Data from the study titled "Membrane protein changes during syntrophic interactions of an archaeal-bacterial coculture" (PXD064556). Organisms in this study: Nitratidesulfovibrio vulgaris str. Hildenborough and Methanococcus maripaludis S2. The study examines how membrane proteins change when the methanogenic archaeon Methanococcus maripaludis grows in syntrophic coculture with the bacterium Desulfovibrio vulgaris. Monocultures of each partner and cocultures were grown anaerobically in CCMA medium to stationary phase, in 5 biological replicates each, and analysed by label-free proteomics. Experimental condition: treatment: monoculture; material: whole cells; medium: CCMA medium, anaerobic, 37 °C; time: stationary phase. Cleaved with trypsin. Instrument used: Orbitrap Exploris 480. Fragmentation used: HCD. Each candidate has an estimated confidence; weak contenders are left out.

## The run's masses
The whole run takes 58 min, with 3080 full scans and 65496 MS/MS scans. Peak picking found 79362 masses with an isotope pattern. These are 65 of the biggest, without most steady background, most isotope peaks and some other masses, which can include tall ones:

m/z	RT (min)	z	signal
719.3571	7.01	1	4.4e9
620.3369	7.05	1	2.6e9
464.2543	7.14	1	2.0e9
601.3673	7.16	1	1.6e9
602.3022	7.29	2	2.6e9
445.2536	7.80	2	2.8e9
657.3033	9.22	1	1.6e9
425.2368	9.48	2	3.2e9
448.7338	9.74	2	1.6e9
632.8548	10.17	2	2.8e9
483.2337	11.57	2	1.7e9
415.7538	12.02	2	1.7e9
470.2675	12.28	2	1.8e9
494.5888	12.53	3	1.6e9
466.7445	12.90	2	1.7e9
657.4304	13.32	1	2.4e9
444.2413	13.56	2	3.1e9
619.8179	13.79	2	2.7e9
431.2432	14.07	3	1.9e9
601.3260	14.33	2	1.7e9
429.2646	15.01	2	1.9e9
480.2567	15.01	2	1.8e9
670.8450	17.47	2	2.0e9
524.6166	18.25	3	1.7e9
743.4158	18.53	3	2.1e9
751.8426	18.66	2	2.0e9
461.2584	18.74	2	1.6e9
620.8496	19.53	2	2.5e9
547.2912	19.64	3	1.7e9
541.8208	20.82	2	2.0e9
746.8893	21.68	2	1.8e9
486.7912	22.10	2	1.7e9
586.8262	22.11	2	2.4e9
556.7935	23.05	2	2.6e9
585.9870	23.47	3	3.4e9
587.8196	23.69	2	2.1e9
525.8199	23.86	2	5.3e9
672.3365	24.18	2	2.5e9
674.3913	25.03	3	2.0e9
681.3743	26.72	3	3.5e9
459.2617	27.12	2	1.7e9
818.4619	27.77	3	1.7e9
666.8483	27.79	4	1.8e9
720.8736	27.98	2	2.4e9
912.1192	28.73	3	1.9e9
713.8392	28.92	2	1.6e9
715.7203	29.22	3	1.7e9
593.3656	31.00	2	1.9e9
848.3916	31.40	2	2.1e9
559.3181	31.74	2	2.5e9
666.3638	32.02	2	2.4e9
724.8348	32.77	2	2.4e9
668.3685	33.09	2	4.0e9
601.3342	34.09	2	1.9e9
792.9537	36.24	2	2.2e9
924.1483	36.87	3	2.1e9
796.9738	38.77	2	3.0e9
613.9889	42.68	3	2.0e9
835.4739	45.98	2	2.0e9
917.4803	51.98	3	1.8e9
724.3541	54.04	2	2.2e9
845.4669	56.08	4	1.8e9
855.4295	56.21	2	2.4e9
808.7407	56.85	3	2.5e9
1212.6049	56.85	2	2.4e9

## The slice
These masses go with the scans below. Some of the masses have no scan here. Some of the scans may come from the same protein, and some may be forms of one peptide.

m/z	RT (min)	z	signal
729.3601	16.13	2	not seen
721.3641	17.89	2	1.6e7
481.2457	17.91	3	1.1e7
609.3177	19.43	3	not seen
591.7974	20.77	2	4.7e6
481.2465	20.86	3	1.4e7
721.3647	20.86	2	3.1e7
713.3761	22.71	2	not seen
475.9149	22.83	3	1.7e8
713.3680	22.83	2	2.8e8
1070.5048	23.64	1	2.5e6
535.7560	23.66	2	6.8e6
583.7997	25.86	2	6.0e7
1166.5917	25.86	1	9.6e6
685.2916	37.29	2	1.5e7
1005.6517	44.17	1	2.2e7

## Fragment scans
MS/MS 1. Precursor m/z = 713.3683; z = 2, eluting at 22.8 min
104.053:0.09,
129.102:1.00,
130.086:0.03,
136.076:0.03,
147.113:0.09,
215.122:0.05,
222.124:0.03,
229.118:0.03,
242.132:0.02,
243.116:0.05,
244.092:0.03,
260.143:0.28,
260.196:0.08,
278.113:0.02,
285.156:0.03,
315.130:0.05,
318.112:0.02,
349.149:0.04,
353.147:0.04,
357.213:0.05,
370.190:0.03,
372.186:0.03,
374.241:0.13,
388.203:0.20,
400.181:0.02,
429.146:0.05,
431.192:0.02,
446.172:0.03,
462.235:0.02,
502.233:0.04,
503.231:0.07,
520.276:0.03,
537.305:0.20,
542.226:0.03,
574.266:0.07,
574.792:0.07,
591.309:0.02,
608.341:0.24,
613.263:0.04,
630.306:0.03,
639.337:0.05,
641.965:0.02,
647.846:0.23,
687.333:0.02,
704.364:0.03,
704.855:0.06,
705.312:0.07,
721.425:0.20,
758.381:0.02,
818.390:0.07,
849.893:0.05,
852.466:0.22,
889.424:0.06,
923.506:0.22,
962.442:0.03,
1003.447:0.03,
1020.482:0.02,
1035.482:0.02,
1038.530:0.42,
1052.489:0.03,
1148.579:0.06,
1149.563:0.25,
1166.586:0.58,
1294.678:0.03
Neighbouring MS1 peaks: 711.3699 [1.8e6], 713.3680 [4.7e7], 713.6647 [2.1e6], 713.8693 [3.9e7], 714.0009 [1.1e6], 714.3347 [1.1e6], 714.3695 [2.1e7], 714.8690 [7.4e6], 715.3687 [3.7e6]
Candidate: MKQDAMLAYNLK, probability 0.99
Explained peaks:
m/z 104.053: imm M
m/z 129.102: y(1)-H2O
m/z 130.086: y(1)-NH3
m/z 136.076: imm Y
m/z 147.113: y(1)
m/z 242.132: b(2)-H2O
m/z 243.116: b(2)-NH3
m/z 244.092: int. QD
m/z 260.143: b(2)
m/z 260.196: y(2)
m/z 278.113: int. YN
m/z 315.130: int. QDA
m/z 318.112: int. DAM
m/z 349.149: int. AYN
m/z 357.213: y(3)-NH3
m/z 370.190: b(3)-H2O
m/z 372.186: int. KQD
m/z 374.241: y(3)
m/z 388.203: b(3)
m/z 446.172: int. QDAM
m/z 462.235: int. LAYN
m/z 503.231: b(4)
m/z 520.276: y(4)-NH3
m/z 537.305: y(4)
m/z 574.266: b(5)
m/z 574.792: y(10)-H2O^2
m/z 591.309: y(5)-NH3
m/z 608.341: y(5)
m/z 639.337: y(11)-NH3^2
m/z 647.846: y(11)^2
m/z 704.364: precursor-H2O^2
m/z 704.855: precursor-NH3^2
m/z 705.312: b(6)
m/z 721.425: y(6)
m/z 818.390: b(7)
m/z 852.466: y(7)
m/z 889.424: b(8)
m/z 923.506: y(8)
m/z 1038.530: y(9)
m/z 1052.489: b(9)
m/z 1148.579: y(10)-H2O
m/z 1149.563: y(10)-NH3
m/z 1166.586: y(10)
m/z 1294.678: y(11)

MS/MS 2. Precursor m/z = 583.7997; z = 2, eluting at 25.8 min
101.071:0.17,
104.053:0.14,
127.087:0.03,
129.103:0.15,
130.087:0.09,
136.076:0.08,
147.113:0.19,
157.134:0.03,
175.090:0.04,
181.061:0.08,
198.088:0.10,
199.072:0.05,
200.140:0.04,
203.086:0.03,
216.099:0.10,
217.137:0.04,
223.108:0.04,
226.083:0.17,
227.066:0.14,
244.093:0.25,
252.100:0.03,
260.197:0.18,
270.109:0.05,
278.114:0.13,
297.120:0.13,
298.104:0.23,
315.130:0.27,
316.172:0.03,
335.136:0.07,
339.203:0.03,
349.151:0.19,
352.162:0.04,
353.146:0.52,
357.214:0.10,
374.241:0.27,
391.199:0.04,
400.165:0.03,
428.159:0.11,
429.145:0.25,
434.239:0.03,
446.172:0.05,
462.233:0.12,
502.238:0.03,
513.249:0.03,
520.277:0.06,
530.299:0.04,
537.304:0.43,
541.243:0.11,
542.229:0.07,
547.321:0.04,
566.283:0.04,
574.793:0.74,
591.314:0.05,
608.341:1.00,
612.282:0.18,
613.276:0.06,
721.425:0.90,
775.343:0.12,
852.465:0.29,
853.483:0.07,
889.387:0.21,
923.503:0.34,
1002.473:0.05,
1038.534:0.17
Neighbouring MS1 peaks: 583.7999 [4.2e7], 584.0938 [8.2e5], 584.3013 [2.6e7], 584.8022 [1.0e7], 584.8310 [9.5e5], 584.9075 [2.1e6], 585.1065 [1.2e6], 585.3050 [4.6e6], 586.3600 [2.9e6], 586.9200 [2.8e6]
Relative to scan 1, this peptide measures about 259.14 Da lighter. The peaks in common include that scan's y(2), y(3), y(4), y(5), y(6), y(7), y(8) and y(9). Shifted by that mass: scan 1's b(4) to 244.093 (b(2) here), b(5) to 315.130 (b(3) here), b(6) to 446.172 (b(4) here).
Candidate: QDAMLAYNLK, probability 0.99
Explained peaks:
m/z 101.071: a(1)
m/z 104.053: imm M
m/z 129.103: y(1)-H2O
m/z 130.087: y(1)-NH3
m/z 136.076: imm Y
m/z 147.113: y(1)
m/z 175.090: int. AM-CO
m/z 203.086: int. AM
m/z 216.099: a(2)
m/z 226.083: b(2)-H2O
m/z 227.066: b(2)-NH3
m/z 244.093: b(2)
m/z 260.197: y(2)
m/z 278.114: int. YN
m/z 297.120: b(3)-H2O
m/z 298.104: b(3)-NH3
m/z 315.130: b(3)
m/z 316.172: int. AML
m/z 349.151: int. AYN
m/z 357.214: y(3)-NH3
m/z 374.241: y(3)
m/z 391.199: int. YNL
m/z 428.159: b(4)-H2O
m/z 429.145: b(4)-NH3
m/z 446.172: b(4)
m/z 462.233: int. LAYN
m/z 520.277: y(4)-NH3
m/z 537.304: y(4)
m/z 541.243: b(5)-H2O
m/z 542.229: b(5)-NH3
m/z 574.793: precursor-H2O^2
m/z 591.314: y(5)-NH3
m/z 608.341: y(5)
m/z 612.282: b(6)-H2O
m/z 721.425: y(6)
m/z 775.343: b(7)-H2O
m/z 852.465: y(7)
m/z 889.387: b(8)-H2O
m/z 923.503: y(8)
m/z 1002.473: b(9)-H2O
m/z 1038.534: y(9)

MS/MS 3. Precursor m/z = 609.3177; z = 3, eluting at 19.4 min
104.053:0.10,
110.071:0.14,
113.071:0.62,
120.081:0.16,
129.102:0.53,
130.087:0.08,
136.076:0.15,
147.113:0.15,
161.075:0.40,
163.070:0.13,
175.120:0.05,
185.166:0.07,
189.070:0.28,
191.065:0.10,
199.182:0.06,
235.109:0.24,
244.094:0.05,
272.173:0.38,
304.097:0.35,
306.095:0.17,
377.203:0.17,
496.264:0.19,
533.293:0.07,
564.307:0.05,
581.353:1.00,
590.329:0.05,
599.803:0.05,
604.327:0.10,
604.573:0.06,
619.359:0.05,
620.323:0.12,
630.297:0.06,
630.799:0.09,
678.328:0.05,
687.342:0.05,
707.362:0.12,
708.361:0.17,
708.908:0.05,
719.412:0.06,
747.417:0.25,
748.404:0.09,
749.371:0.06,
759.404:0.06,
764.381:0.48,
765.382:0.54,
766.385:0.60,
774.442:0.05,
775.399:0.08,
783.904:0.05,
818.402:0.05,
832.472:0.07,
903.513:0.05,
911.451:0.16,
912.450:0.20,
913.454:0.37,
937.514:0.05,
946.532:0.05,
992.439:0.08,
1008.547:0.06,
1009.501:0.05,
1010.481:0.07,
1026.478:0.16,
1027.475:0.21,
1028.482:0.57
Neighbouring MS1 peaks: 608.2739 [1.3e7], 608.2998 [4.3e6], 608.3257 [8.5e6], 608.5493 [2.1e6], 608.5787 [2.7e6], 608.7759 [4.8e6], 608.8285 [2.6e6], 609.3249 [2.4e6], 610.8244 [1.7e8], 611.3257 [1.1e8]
Against scan 1, the neutral mass is about 400.21 Da heavier. Recurring here: that scan's b(7) and y(1). Moved by the same mass: that scan's y(3) to 774.442 (y(7) here), y(4) to 937.514 (y(8) here), y(5) to 1008.547 (y(9) here).
Candidate: MKQDAMLAYNLKNASK, probability 0.90
Explained peaks:
m/z 104.053: imm M
m/z 129.102: y(1)-H2O
m/z 130.087: y(1)-NH3
m/z 136.076: imm Y
m/z 147.113: y(1)
m/z 496.264: y(9)-NH3^2
m/z 774.442: y(7)
m/z 775.399: y(14)-NH3^2
m/z 783.904: y(14)^2
m/z 818.402: b(7)
m/z 937.514: y(8)
m/z 1008.547: y(9)
Looks chimeric with: GMDFGSSGVTEK [z=2] - b(2) 189.070, b(3) 304.097, y(3) 377.203, y(5) 533.293, y(6) 620.323, y(7) 707.362, y(8) 764.381, y(9) 911.451, y(10) 1026.478

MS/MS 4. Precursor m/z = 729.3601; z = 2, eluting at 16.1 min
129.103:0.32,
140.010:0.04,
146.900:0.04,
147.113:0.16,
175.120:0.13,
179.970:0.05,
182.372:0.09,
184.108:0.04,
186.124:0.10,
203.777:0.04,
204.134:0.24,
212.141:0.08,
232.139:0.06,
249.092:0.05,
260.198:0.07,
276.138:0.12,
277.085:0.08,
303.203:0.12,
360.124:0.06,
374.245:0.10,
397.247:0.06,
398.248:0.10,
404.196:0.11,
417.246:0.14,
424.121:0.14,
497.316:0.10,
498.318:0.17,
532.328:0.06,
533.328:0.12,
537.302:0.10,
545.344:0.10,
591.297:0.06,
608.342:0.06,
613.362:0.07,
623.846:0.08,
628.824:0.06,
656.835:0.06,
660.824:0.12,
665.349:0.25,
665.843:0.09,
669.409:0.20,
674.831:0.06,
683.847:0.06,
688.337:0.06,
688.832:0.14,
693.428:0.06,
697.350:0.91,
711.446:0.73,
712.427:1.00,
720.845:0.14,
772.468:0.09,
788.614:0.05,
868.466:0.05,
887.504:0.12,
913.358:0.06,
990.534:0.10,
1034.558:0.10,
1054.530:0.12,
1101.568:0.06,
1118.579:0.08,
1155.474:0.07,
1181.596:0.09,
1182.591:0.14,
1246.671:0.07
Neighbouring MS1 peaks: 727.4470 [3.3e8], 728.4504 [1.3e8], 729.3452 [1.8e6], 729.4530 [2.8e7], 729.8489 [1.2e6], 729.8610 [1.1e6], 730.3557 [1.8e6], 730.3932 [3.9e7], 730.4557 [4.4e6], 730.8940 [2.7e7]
Compared with scan 1, this peptide measures about 31.98 Da heavier. Recurring here: scan 1's y(1), y(2), y(3), y(4) and y(5).
Candidate: M(ox)KQDAM(ox)LAYNLK, probability 0.90
Explained peaks:
m/z 129.103: y(1)-H2O
m/z 147.113: y(1)
m/z 212.141: b(2)-CH4SO
m/z 260.198: y(2)
m/z 276.138: b(2)
m/z 374.245: y(3)
m/z 404.196: b(3)
m/z 537.302: y(4)
m/z 608.342: y(5)
m/z 720.845: precursor-NH3^2
m/z 868.466: y(7)
m/z 990.534: y(9)-CH4SO
m/z 1054.530: y(9)
m/z 1182.591: y(10)
Looks chimeric with: M(ox)EM(ox)FDNIKNVGK [z=2] - y(2) 204.134, b(2) 277.085, y(3) 303.203, y(4) 417.246, b(3) 424.121, y(5) 545.344, y(7) 772.468, y(8) 887.504, y(10) 1181.596

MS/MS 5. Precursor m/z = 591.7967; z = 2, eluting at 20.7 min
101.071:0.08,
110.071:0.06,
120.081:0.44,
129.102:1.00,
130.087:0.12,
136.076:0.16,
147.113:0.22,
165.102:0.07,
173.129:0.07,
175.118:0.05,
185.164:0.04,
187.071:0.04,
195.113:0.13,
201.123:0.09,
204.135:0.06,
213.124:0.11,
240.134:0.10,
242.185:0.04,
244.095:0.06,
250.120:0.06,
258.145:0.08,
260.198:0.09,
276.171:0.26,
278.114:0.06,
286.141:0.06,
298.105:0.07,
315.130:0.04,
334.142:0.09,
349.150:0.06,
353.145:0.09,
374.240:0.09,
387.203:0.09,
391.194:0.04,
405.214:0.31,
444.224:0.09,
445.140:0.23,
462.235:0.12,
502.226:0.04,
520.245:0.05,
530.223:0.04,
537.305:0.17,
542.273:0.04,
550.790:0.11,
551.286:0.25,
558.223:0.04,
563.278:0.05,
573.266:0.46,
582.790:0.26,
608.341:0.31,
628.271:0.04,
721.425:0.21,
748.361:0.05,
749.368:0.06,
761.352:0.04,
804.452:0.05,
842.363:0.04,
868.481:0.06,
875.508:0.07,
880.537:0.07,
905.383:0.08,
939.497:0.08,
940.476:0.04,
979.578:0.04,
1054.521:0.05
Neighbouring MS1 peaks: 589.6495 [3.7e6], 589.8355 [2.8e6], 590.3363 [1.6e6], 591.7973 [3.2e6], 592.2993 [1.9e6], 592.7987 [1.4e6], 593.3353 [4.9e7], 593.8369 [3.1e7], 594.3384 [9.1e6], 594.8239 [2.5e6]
Compared with scan 2, this peptide measures about 15.99 Da heavier. Shared peaks include that scan's b(2), b(3), y(1), y(2), y(3), y(4), y(5) and y(6). Moved by the same mass: scan 2's y(8) to 939.497, y(9) to 1054.521.
Candidate: QDAM(ox)LAYNLK, probability 0.99
Explained peaks:
m/z 101.071: a(1)
m/z 129.102: y(1)-H2O
m/z 130.087: y(1)-NH3
m/z 136.076: imm Y
m/z 147.113: y(1)
m/z 242.185: y(2)-H2O
m/z 244.095: b(2)
m/z 260.198: y(2)
m/z 298.105: b(3)-NH3
m/z 315.130: b(3)
m/z 349.150: int. AYN
m/z 374.240: y(3)
m/z 445.140: b(4)-NH3
m/z 462.235: int. LAYN
m/z 537.305: y(4)
m/z 558.223: b(5)-NH3
m/z 582.790: precursor-H2O^2
m/z 608.341: y(5)
m/z 628.271: b(6)-H2O
m/z 721.425: y(6)
m/z 905.383: b(8)-H2O
m/z 939.497: y(8)
m/z 1054.521: y(9)

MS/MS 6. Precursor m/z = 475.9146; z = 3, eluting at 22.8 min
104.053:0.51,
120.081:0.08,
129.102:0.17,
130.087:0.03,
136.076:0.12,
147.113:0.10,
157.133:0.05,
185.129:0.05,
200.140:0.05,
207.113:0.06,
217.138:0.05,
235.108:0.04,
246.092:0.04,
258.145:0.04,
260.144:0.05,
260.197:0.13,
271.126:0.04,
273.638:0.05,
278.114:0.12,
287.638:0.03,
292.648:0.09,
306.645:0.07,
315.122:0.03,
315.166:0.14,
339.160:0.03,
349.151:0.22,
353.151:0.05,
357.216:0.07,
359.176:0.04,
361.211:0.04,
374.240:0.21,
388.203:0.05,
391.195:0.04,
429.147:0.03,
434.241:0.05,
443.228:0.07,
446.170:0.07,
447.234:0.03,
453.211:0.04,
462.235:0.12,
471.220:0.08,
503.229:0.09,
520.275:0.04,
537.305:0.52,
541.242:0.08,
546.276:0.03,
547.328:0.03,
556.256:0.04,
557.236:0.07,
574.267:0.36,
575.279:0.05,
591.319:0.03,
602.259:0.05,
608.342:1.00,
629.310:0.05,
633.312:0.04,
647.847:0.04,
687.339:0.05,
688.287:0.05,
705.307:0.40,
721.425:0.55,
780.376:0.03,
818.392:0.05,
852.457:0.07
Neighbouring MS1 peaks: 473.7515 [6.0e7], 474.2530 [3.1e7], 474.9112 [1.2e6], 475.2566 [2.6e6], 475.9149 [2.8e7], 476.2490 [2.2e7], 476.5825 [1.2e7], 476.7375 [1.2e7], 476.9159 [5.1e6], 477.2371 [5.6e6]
The same neutral mass as scan 1, in a different charge state and at about the same time. Recurring here: scan 1's b(7), y(1), y(2), y(3), y(4), y(5), y(6) and y(11)^2.
Candidate: MKQDAMLAYNLK, probability 0.99
Explained peaks:
m/z 104.053: imm M
m/z 129.102: y(1)-H2O
m/z 130.087: y(1)-NH3
m/z 136.076: imm Y
m/z 147.113: y(1)
m/z 157.133: int. LA-CO
m/z 185.129: int. LA
m/z 207.113: int. AY-CO
m/z 235.108: int. AY
m/z 260.144: b(2)
m/z 260.197: y(2)
m/z 278.114: int. YN
m/z 287.638: b(5)^2
m/z 349.151: int. AYN
m/z 357.216: y(3)-NH3
m/z 374.240: y(3)
m/z 388.203: b(3)
m/z 443.228: int. KQDA
m/z 446.170: int. QDAM
m/z 462.235: int. LAYN
m/z 503.229: b(4)
m/z 520.275: y(4)-NH3
m/z 537.305: y(4)
m/z 546.276: a(5)
m/z 556.256: b(5)-H2O
m/z 557.236: b(5)-NH3
m/z 574.267: b(5)
m/z 591.319: y(5)-NH3
m/z 608.342: y(5)
m/z 647.847: y(11)^2
m/z 688.287: b(6)-NH3
m/z 705.307: b(6)
m/z 721.425: y(6)
m/z 818.392: b(7)

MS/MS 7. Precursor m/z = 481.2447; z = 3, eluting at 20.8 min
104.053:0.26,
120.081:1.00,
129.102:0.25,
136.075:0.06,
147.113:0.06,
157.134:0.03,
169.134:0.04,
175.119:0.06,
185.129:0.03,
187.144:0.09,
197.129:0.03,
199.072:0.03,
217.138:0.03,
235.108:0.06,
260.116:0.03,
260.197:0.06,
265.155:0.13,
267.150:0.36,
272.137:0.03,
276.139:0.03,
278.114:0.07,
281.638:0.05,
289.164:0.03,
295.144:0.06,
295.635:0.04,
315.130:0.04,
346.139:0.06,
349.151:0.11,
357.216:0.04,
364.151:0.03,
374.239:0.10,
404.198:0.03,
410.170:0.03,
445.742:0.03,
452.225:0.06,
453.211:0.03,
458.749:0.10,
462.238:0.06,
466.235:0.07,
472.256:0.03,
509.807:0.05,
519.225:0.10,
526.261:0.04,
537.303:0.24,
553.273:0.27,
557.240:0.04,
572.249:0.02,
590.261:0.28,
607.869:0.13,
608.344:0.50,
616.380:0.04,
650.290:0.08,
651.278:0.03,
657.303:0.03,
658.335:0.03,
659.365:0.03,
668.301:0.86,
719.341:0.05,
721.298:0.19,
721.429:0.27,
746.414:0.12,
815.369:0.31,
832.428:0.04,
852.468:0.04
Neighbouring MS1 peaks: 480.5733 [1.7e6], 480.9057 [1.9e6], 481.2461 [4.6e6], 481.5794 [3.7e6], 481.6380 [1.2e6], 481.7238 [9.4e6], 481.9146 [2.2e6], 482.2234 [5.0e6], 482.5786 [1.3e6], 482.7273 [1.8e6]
Against scan 4, the neutral mass is about 15.99 Da lighter. The peaks in common include scan 4's b(2), b(3), y(1), y(2), y(3), y(4) and y(5). Moved by the same mass: that scan's y(7) to 852.468.
Candidate: M(ox)KQDAMLAYNLK, probability 0.99
Explained peaks:
m/z 104.053: imm M
m/z 129.102: y(1)-H2O
m/z 136.075: imm Y
m/z 147.113: y(1)
m/z 260.116: b(4)^2
m/z 260.197: y(2)
m/z 276.139: b(2)
m/z 295.635: b(5)^2
m/z 315.130: int. QDA
m/z 349.151: int. AYN
m/z 357.216: y(3)-NH3
m/z 374.239: y(3)
m/z 404.198: b(3)
m/z 453.211: b(8)^2
m/z 462.238: int. LAYN
m/z 519.225: b(4)
m/z 526.261: b(5)-CH4SO
m/z 537.303: y(4)
m/z 572.249: b(5)-H2O
m/z 590.261: b(5)
m/z 608.344: y(5)
m/z 657.303: b(6)-CH4SO
m/z 721.298: b(6)
m/z 721.429: y(6)
m/z 852.468: y(7)
Looks chimeric with: FFDTYNR [z=2] - y(1) 175.119, y(2) 289.164, b(2) 295.144, b(3) 410.170, y(3) 452.225, y(4) 553.273, y(5) 668.301, y(6) 815.369

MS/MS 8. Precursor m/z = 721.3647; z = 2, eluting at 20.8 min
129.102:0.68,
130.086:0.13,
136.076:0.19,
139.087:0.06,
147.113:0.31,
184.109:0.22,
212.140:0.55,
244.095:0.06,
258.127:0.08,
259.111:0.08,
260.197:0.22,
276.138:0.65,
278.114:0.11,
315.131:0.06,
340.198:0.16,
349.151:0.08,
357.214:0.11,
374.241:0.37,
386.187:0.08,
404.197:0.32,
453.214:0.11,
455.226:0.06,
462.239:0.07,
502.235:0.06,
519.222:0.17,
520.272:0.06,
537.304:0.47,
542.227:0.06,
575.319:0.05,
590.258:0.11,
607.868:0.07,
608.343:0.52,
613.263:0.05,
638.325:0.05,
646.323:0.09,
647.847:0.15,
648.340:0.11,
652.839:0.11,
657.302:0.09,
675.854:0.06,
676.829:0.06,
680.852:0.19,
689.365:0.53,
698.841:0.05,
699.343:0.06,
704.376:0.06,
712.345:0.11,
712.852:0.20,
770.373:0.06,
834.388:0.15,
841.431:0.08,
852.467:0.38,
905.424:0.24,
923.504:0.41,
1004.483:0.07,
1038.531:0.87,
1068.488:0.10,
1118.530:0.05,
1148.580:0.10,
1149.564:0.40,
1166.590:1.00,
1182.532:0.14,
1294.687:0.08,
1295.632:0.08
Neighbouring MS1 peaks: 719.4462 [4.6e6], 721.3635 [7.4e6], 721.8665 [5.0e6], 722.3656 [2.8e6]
The same neutral mass as scan 7, at another charge and at about the same time. Recurring here: scan 7's b(5), b(8)^2, y(1), y(2), y(3), y(4), y(5) and y(7).
Candidate: M(ox)KQDAMLAYNLK, probability 0.99
Explained peaks:
m/z 129.102: y(1)-H2O
m/z 130.086: y(1)-NH3
m/z 136.076: imm Y
m/z 147.113: y(1)
m/z 212.140: b(2)-CH4SO
m/z 244.095: int. QD
m/z 258.127: b(2)-H2O
m/z 259.111: b(2)-NH3
m/z 260.197: y(2)
m/z 276.138: b(2)
m/z 278.114: int. YN
m/z 315.131: int. QDA
m/z 340.198: b(3)-CH4SO
m/z 349.151: int. AYN
m/z 357.214: y(3)-NH3
m/z 374.241: y(3)
m/z 386.187: b(3)-H2O
m/z 404.197: b(3)
m/z 453.214: b(8)^2
m/z 455.226: b(4)-CH4SO
m/z 462.239: int. LAYN
m/z 519.222: b(4)
m/z 537.304: y(4)
m/z 590.258: b(5)
m/z 608.343: y(5)
m/z 647.847: y(11)^2
m/z 657.302: b(6)-CH4SO
m/z 689.365: precursor-CH4SO^2
m/z 712.852: precursor-NH3^2
m/z 834.388: b(7)
m/z 841.431: b(8)-CH4SO
m/z 852.467: y(7)
m/z 905.424: b(8)
m/z 923.504: y(8)
m/z 1004.483: b(9)-CH4SO
m/z 1038.531: y(9)
m/z 1068.488: b(9)
m/z 1118.530: b(10)-CH4SO
m/z 1148.580: y(10)-H2O
m/z 1149.564: y(10)-NH3
m/z 1166.590: y(10)
m/z 1182.532: b(10)
m/z 1294.687: y(11)

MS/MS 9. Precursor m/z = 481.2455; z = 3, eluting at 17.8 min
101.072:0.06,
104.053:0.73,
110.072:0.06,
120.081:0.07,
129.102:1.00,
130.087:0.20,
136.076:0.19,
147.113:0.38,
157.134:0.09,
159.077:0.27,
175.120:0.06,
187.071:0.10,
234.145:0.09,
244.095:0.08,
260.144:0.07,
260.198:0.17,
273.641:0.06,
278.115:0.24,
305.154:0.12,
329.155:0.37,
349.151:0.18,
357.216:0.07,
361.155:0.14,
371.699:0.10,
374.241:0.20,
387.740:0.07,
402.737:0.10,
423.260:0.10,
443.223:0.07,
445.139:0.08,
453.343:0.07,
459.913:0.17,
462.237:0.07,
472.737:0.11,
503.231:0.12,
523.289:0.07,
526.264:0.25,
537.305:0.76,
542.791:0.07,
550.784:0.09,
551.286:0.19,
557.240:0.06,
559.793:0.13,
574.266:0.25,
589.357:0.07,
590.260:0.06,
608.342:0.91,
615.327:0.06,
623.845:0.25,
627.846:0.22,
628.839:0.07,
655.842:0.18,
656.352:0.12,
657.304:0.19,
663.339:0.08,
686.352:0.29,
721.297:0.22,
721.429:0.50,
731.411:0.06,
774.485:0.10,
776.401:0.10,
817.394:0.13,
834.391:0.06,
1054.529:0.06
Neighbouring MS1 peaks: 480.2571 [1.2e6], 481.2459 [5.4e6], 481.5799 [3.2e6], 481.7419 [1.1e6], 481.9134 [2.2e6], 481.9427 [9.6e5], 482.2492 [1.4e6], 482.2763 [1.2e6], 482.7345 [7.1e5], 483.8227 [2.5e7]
Same neutral mass as scan 8, in a different charge state, but 3 min earlier. A modification may sit on another residue here, which would move the fragments between the two sites. Recurring here: that scan's b(7), y(1), y(2), y(3), y(4) and y(5).
Candidate: MKQDAM(ox)LAYNLK, probability 0.99
Explained peaks:
m/z 101.072: imm Q
m/z 104.053: imm M
m/z 129.102: y(1)-H2O
m/z 130.087: y(1)-NH3
m/z 136.076: imm Y
m/z 147.113: y(1)
m/z 159.077: int. DA-CO
m/z 187.071: int. DA
m/z 244.095: int. QD
m/z 260.144: b(2)
m/z 260.198: y(2)
m/z 278.115: int. YN
m/z 349.151: int. AYN
m/z 357.216: y(3)-NH3
m/z 361.155: b(6)^2
m/z 374.241: y(3)
m/z 443.223: int. KQDA
m/z 459.913: precursor-CH4SO^3
m/z 462.237: int. LAYN
m/z 503.231: b(4)
m/z 537.305: y(4)
m/z 557.240: b(5)-NH3
m/z 574.266: b(5)
m/z 608.342: y(5)
m/z 623.845: y(11)-CH4SO^2
m/z 655.842: y(11)^2
m/z 657.304: b(6)-CH4SO
m/z 721.297: b(6)
m/z 721.429: y(6)
m/z 834.391: b(7)
m/z 1054.529: y(9)

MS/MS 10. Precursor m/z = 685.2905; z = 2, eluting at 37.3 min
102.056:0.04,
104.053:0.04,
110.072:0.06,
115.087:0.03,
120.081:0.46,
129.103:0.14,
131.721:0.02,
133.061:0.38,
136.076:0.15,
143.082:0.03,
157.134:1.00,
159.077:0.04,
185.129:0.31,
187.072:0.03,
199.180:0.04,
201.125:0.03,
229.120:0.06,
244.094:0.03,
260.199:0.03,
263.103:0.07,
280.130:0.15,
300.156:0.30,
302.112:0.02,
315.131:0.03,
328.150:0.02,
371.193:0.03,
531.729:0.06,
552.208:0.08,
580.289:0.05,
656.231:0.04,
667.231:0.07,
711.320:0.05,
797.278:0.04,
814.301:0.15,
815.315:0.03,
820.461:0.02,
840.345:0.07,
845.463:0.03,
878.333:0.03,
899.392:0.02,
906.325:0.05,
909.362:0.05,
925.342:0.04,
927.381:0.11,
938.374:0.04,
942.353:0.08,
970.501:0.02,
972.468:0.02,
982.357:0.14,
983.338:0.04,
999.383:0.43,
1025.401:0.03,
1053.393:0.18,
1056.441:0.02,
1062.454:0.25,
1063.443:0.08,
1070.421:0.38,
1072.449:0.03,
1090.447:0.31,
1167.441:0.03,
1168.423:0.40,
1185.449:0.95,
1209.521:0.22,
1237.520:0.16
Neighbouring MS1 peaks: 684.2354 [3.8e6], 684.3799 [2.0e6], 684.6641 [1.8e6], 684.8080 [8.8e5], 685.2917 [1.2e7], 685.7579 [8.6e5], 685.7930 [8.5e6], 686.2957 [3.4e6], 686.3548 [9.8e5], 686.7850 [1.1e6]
Candidate: AIDAGQFDSYFN + a sodium ion in place of a proton (+21.982 Da) (site open), probability 0.90
Explained peaks:
m/z 120.081: imm F
m/z 133.061: y(1)
m/z 136.076: imm Y
m/z 157.134: a(2)
m/z 159.077: int. DA-CO
m/z 185.129: b(2)
m/z 187.072: int. DA
m/z 201.125: int. ID-CO
m/z 229.120: int. ID
m/z 244.094: int. DAG
m/z 263.103: y(2)-NH3
m/z 280.130: y(2)
m/z 300.156: b(3)
m/z 371.193: b(4)
m/z 667.231: y(5)
m/z 797.278: y(6)-NH3
m/z 814.301: y(6)
m/z 840.345: b(8)
m/z 899.392: a(9)
m/z 925.342: y(7)-NH3
m/z 927.381: b(9)
m/z 942.353: y(7)
m/z 982.357: y(8)-NH3
m/z 999.383: y(8)
m/z 1053.393: y(9)-NH3
m/z 1062.454: a(10)
m/z 1070.421: y(9)
m/z 1090.447: b(10)
m/z 1167.441: y(10)-H2O
m/z 1168.423: y(10)-NH3
m/z 1185.449: y(10)
m/z 1209.521: a(11)
m/z 1237.520: b(11)

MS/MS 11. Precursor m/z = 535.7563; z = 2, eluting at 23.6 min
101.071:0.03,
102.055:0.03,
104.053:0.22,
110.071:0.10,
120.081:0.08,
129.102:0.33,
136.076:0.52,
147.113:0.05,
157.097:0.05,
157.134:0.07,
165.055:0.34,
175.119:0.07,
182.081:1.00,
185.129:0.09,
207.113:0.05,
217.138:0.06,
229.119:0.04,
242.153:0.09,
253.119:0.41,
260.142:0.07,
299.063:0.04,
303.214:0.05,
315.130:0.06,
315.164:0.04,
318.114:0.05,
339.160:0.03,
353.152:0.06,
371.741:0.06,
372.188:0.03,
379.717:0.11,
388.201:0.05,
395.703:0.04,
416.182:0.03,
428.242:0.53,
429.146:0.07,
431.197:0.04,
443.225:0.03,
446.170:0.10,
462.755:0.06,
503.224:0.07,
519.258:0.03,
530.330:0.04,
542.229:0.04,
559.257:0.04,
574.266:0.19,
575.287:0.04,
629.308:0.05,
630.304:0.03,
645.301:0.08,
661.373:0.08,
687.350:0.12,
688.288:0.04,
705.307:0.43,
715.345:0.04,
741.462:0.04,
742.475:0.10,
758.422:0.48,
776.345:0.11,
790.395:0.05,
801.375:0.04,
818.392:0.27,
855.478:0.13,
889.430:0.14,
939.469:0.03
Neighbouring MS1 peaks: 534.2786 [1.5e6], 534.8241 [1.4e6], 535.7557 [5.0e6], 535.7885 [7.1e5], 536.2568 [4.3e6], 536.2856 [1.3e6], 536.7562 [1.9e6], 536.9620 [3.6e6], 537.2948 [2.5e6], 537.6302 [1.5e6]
Relative to scan 6, this peptide measures about 355.22 Da lighter. Shared peaks include that scan's b(2), b(3), b(4), b(5), b(6) and b(7). Shifted by that mass: scan 6's y(4) to 182.081 (y(1) here), y(5) to 253.119 (y(2) here).
Candidate: MKQDAMLAY, probability 0.99
Explained peaks:
m/z 101.071: imm Q
m/z 104.053: imm M
m/z 136.076: imm Y
m/z 157.134: int. LA-CO
m/z 182.081: y(1)
m/z 185.129: int. LA
m/z 253.119: y(2)
m/z 260.142: b(2)
m/z 315.130: int. QDA
m/z 318.114: int. DAM
m/z 353.152: b(6)^2
m/z 372.188: int. KQD
m/z 388.201: b(3)
m/z 431.197: int. DAML
m/z 443.225: int. KQDA
m/z 446.170: int. QDAM
m/z 503.224: b(4)
m/z 574.266: b(5)
m/z 688.288: b(6)-NH3
m/z 705.307: b(6)
m/z 790.395: a(7)
m/z 801.375: b(7)-NH3
m/z 818.392: b(7)
m/z 889.430: b(8)
m/z 939.469: y(8)

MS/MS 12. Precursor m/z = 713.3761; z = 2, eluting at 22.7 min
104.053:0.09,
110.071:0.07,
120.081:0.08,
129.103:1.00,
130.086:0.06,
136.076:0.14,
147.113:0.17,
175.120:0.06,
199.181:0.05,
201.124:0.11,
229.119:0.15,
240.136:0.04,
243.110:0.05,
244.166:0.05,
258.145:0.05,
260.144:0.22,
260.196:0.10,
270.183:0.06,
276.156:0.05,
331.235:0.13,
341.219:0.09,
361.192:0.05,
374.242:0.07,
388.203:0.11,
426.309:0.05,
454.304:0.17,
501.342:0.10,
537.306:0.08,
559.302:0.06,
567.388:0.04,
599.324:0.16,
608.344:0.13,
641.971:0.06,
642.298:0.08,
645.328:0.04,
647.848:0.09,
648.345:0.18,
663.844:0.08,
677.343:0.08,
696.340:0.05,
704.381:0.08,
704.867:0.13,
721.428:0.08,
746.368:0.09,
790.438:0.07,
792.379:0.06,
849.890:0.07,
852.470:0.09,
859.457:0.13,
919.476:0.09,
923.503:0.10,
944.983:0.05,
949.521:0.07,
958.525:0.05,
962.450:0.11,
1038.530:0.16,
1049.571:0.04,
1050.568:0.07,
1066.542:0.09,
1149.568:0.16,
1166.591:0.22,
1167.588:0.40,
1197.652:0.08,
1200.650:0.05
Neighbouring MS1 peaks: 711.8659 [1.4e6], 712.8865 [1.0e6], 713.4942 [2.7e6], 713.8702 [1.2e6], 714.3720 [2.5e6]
The same precursor as scan 1 and at about the same time. The peaks in common include scan 1's y(4), y(5), y(6), y(7), y(8), y(9), y(10) and y(11)^2.
Candidate: MKQDAMLAYNLK, probability 0.90
Explained peaks:
m/z 104.053: imm M
m/z 129.103: y(1)-H2O
m/z 130.086: y(1)-NH3
m/z 136.076: imm Y
m/z 147.113: y(1)
m/z 260.144: b(2)
m/z 260.196: y(2)
m/z 374.242: y(3)
m/z 388.203: b(3)
m/z 537.306: y(4)
m/z 608.344: y(5)
m/z 647.848: y(11)^2
m/z 721.428: y(6)
m/z 852.470: y(7)
m/z 923.503: y(8)
m/z 1038.530: y(9)
m/z 1149.568: y(10)-NH3
m/z 1166.591: y(10)

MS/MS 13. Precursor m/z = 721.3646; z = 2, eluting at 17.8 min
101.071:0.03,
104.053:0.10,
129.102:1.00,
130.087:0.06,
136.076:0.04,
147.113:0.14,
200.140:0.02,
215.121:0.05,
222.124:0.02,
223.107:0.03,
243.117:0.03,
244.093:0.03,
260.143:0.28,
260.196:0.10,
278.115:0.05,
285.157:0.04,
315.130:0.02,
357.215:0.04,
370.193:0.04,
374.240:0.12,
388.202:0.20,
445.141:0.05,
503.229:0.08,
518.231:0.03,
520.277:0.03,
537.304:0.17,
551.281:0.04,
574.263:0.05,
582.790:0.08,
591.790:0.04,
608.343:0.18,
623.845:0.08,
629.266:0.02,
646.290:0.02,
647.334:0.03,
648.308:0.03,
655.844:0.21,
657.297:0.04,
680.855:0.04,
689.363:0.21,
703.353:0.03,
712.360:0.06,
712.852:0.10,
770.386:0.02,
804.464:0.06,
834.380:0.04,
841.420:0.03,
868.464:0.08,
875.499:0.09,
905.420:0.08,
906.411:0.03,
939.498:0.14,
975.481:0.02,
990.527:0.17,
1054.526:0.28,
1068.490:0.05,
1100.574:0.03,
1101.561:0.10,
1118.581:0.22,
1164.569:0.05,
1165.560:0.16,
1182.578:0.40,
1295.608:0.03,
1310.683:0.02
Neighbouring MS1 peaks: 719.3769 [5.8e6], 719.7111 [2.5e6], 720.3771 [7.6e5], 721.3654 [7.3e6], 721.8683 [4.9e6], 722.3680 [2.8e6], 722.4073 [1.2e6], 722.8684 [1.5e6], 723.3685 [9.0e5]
Same neutral mass as scan 9, in a different charge state and at about the same time. The peaks in common include that scan's b(7), y(1), y(2), y(3), y(4), y(5), y(9) and y(11)^2.
Candidate: MKQDAM(ox)LAYNLK, probability 0.99
Explained peaks:
m/z 101.071: imm Q
m/z 104.053: imm M
m/z 129.102: y(1)-H2O
m/z 130.087: y(1)-NH3
m/z 136.076: imm Y
m/z 147.113: y(1)
m/z 243.117: b(2)-NH3
m/z 244.093: int. QD
m/z 260.143: b(2)
m/z 260.196: y(2)
m/z 278.115: int. YN
m/z 315.130: int. QDA
m/z 357.215: y(3)-NH3
m/z 370.193: b(3)-H2O
m/z 374.240: y(3)
m/z 388.202: b(3)
m/z 503.229: b(4)
m/z 520.277: y(4)-NH3
m/z 537.304: y(4)
m/z 574.263: b(5)
m/z 582.790: y(10)-H2O^2
m/z 591.790: y(10)^2
m/z 608.343: y(5)
m/z 623.845: y(11)-CH4SO^2
m/z 647.334: y(11)-NH3^2
m/z 648.308: b(11)^2
m/z 655.844: y(11)^2
m/z 689.363: precursor-CH4SO^2
m/z 712.360: precursor-H2O^2
m/z 712.852: precursor-NH3^2
m/z 770.386: b(7)-CH4SO
m/z 804.464: y(7)-CH4SO
m/z 834.380: b(7)
m/z 841.420: b(8)-CH4SO
m/z 868.464: y(7)
m/z 875.499: y(8)-CH4SO
m/z 905.420: b(8)
m/z 939.498: y(8)
m/z 990.527: y(9)-CH4SO
m/z 1054.526: y(9)
m/z 1068.490: b(9)
m/z 1118.581: y(10)-CH4SO
m/z 1164.569: y(10)-H2O
m/z 1165.560: y(10)-NH3
m/z 1182.578: y(10)
m/z 1295.608: b(11)
m/z 1310.683: y(11)

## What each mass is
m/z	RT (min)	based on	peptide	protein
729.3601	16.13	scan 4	M(ox)KQDAM(ox)LAYNLK	rpl11
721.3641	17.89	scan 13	MKQDAM(ox)LAYNLK	rpl11
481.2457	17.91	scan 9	MKQDAM(ox)LAYNLK	rpl11
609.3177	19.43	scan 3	MKQDAMLAYNLKNASK	rpl11
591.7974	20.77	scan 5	QDAM(ox)LAYNLK	rpl11
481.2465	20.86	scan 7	M(ox)KQDAMLAYNLK	rpl11
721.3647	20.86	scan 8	M(ox)KQDAMLAYNLK	rpl11
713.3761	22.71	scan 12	MKQDAMLAYNLK	rpl11
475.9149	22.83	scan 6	MKQDAMLAYNLK	rpl11
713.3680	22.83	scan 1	MKQDAMLAYNLK	rpl11
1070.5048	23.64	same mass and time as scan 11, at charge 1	MKQDAMLAY	rpl11
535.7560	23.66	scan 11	MKQDAMLAY	rpl11
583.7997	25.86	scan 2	QDAMLAYNLK	rpl11
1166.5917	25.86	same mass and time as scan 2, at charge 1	QDAMLAYNLK	rpl11
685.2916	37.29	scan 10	AIDAGQFDSYFN and a sodium ion in place of a proton (+21.982 Da), position not fixed by the fragments	rpl11
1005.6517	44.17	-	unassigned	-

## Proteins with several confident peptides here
- Scans 1, 2, 3, 4, 5, 6, 7, 8, 9, 10, 11, 12 and 13: 5 peptides of Large ribosomal subunit protein uL11 (rpl11, P62445). These scans cover residues 109-124 and 148-159 of its 159 residues.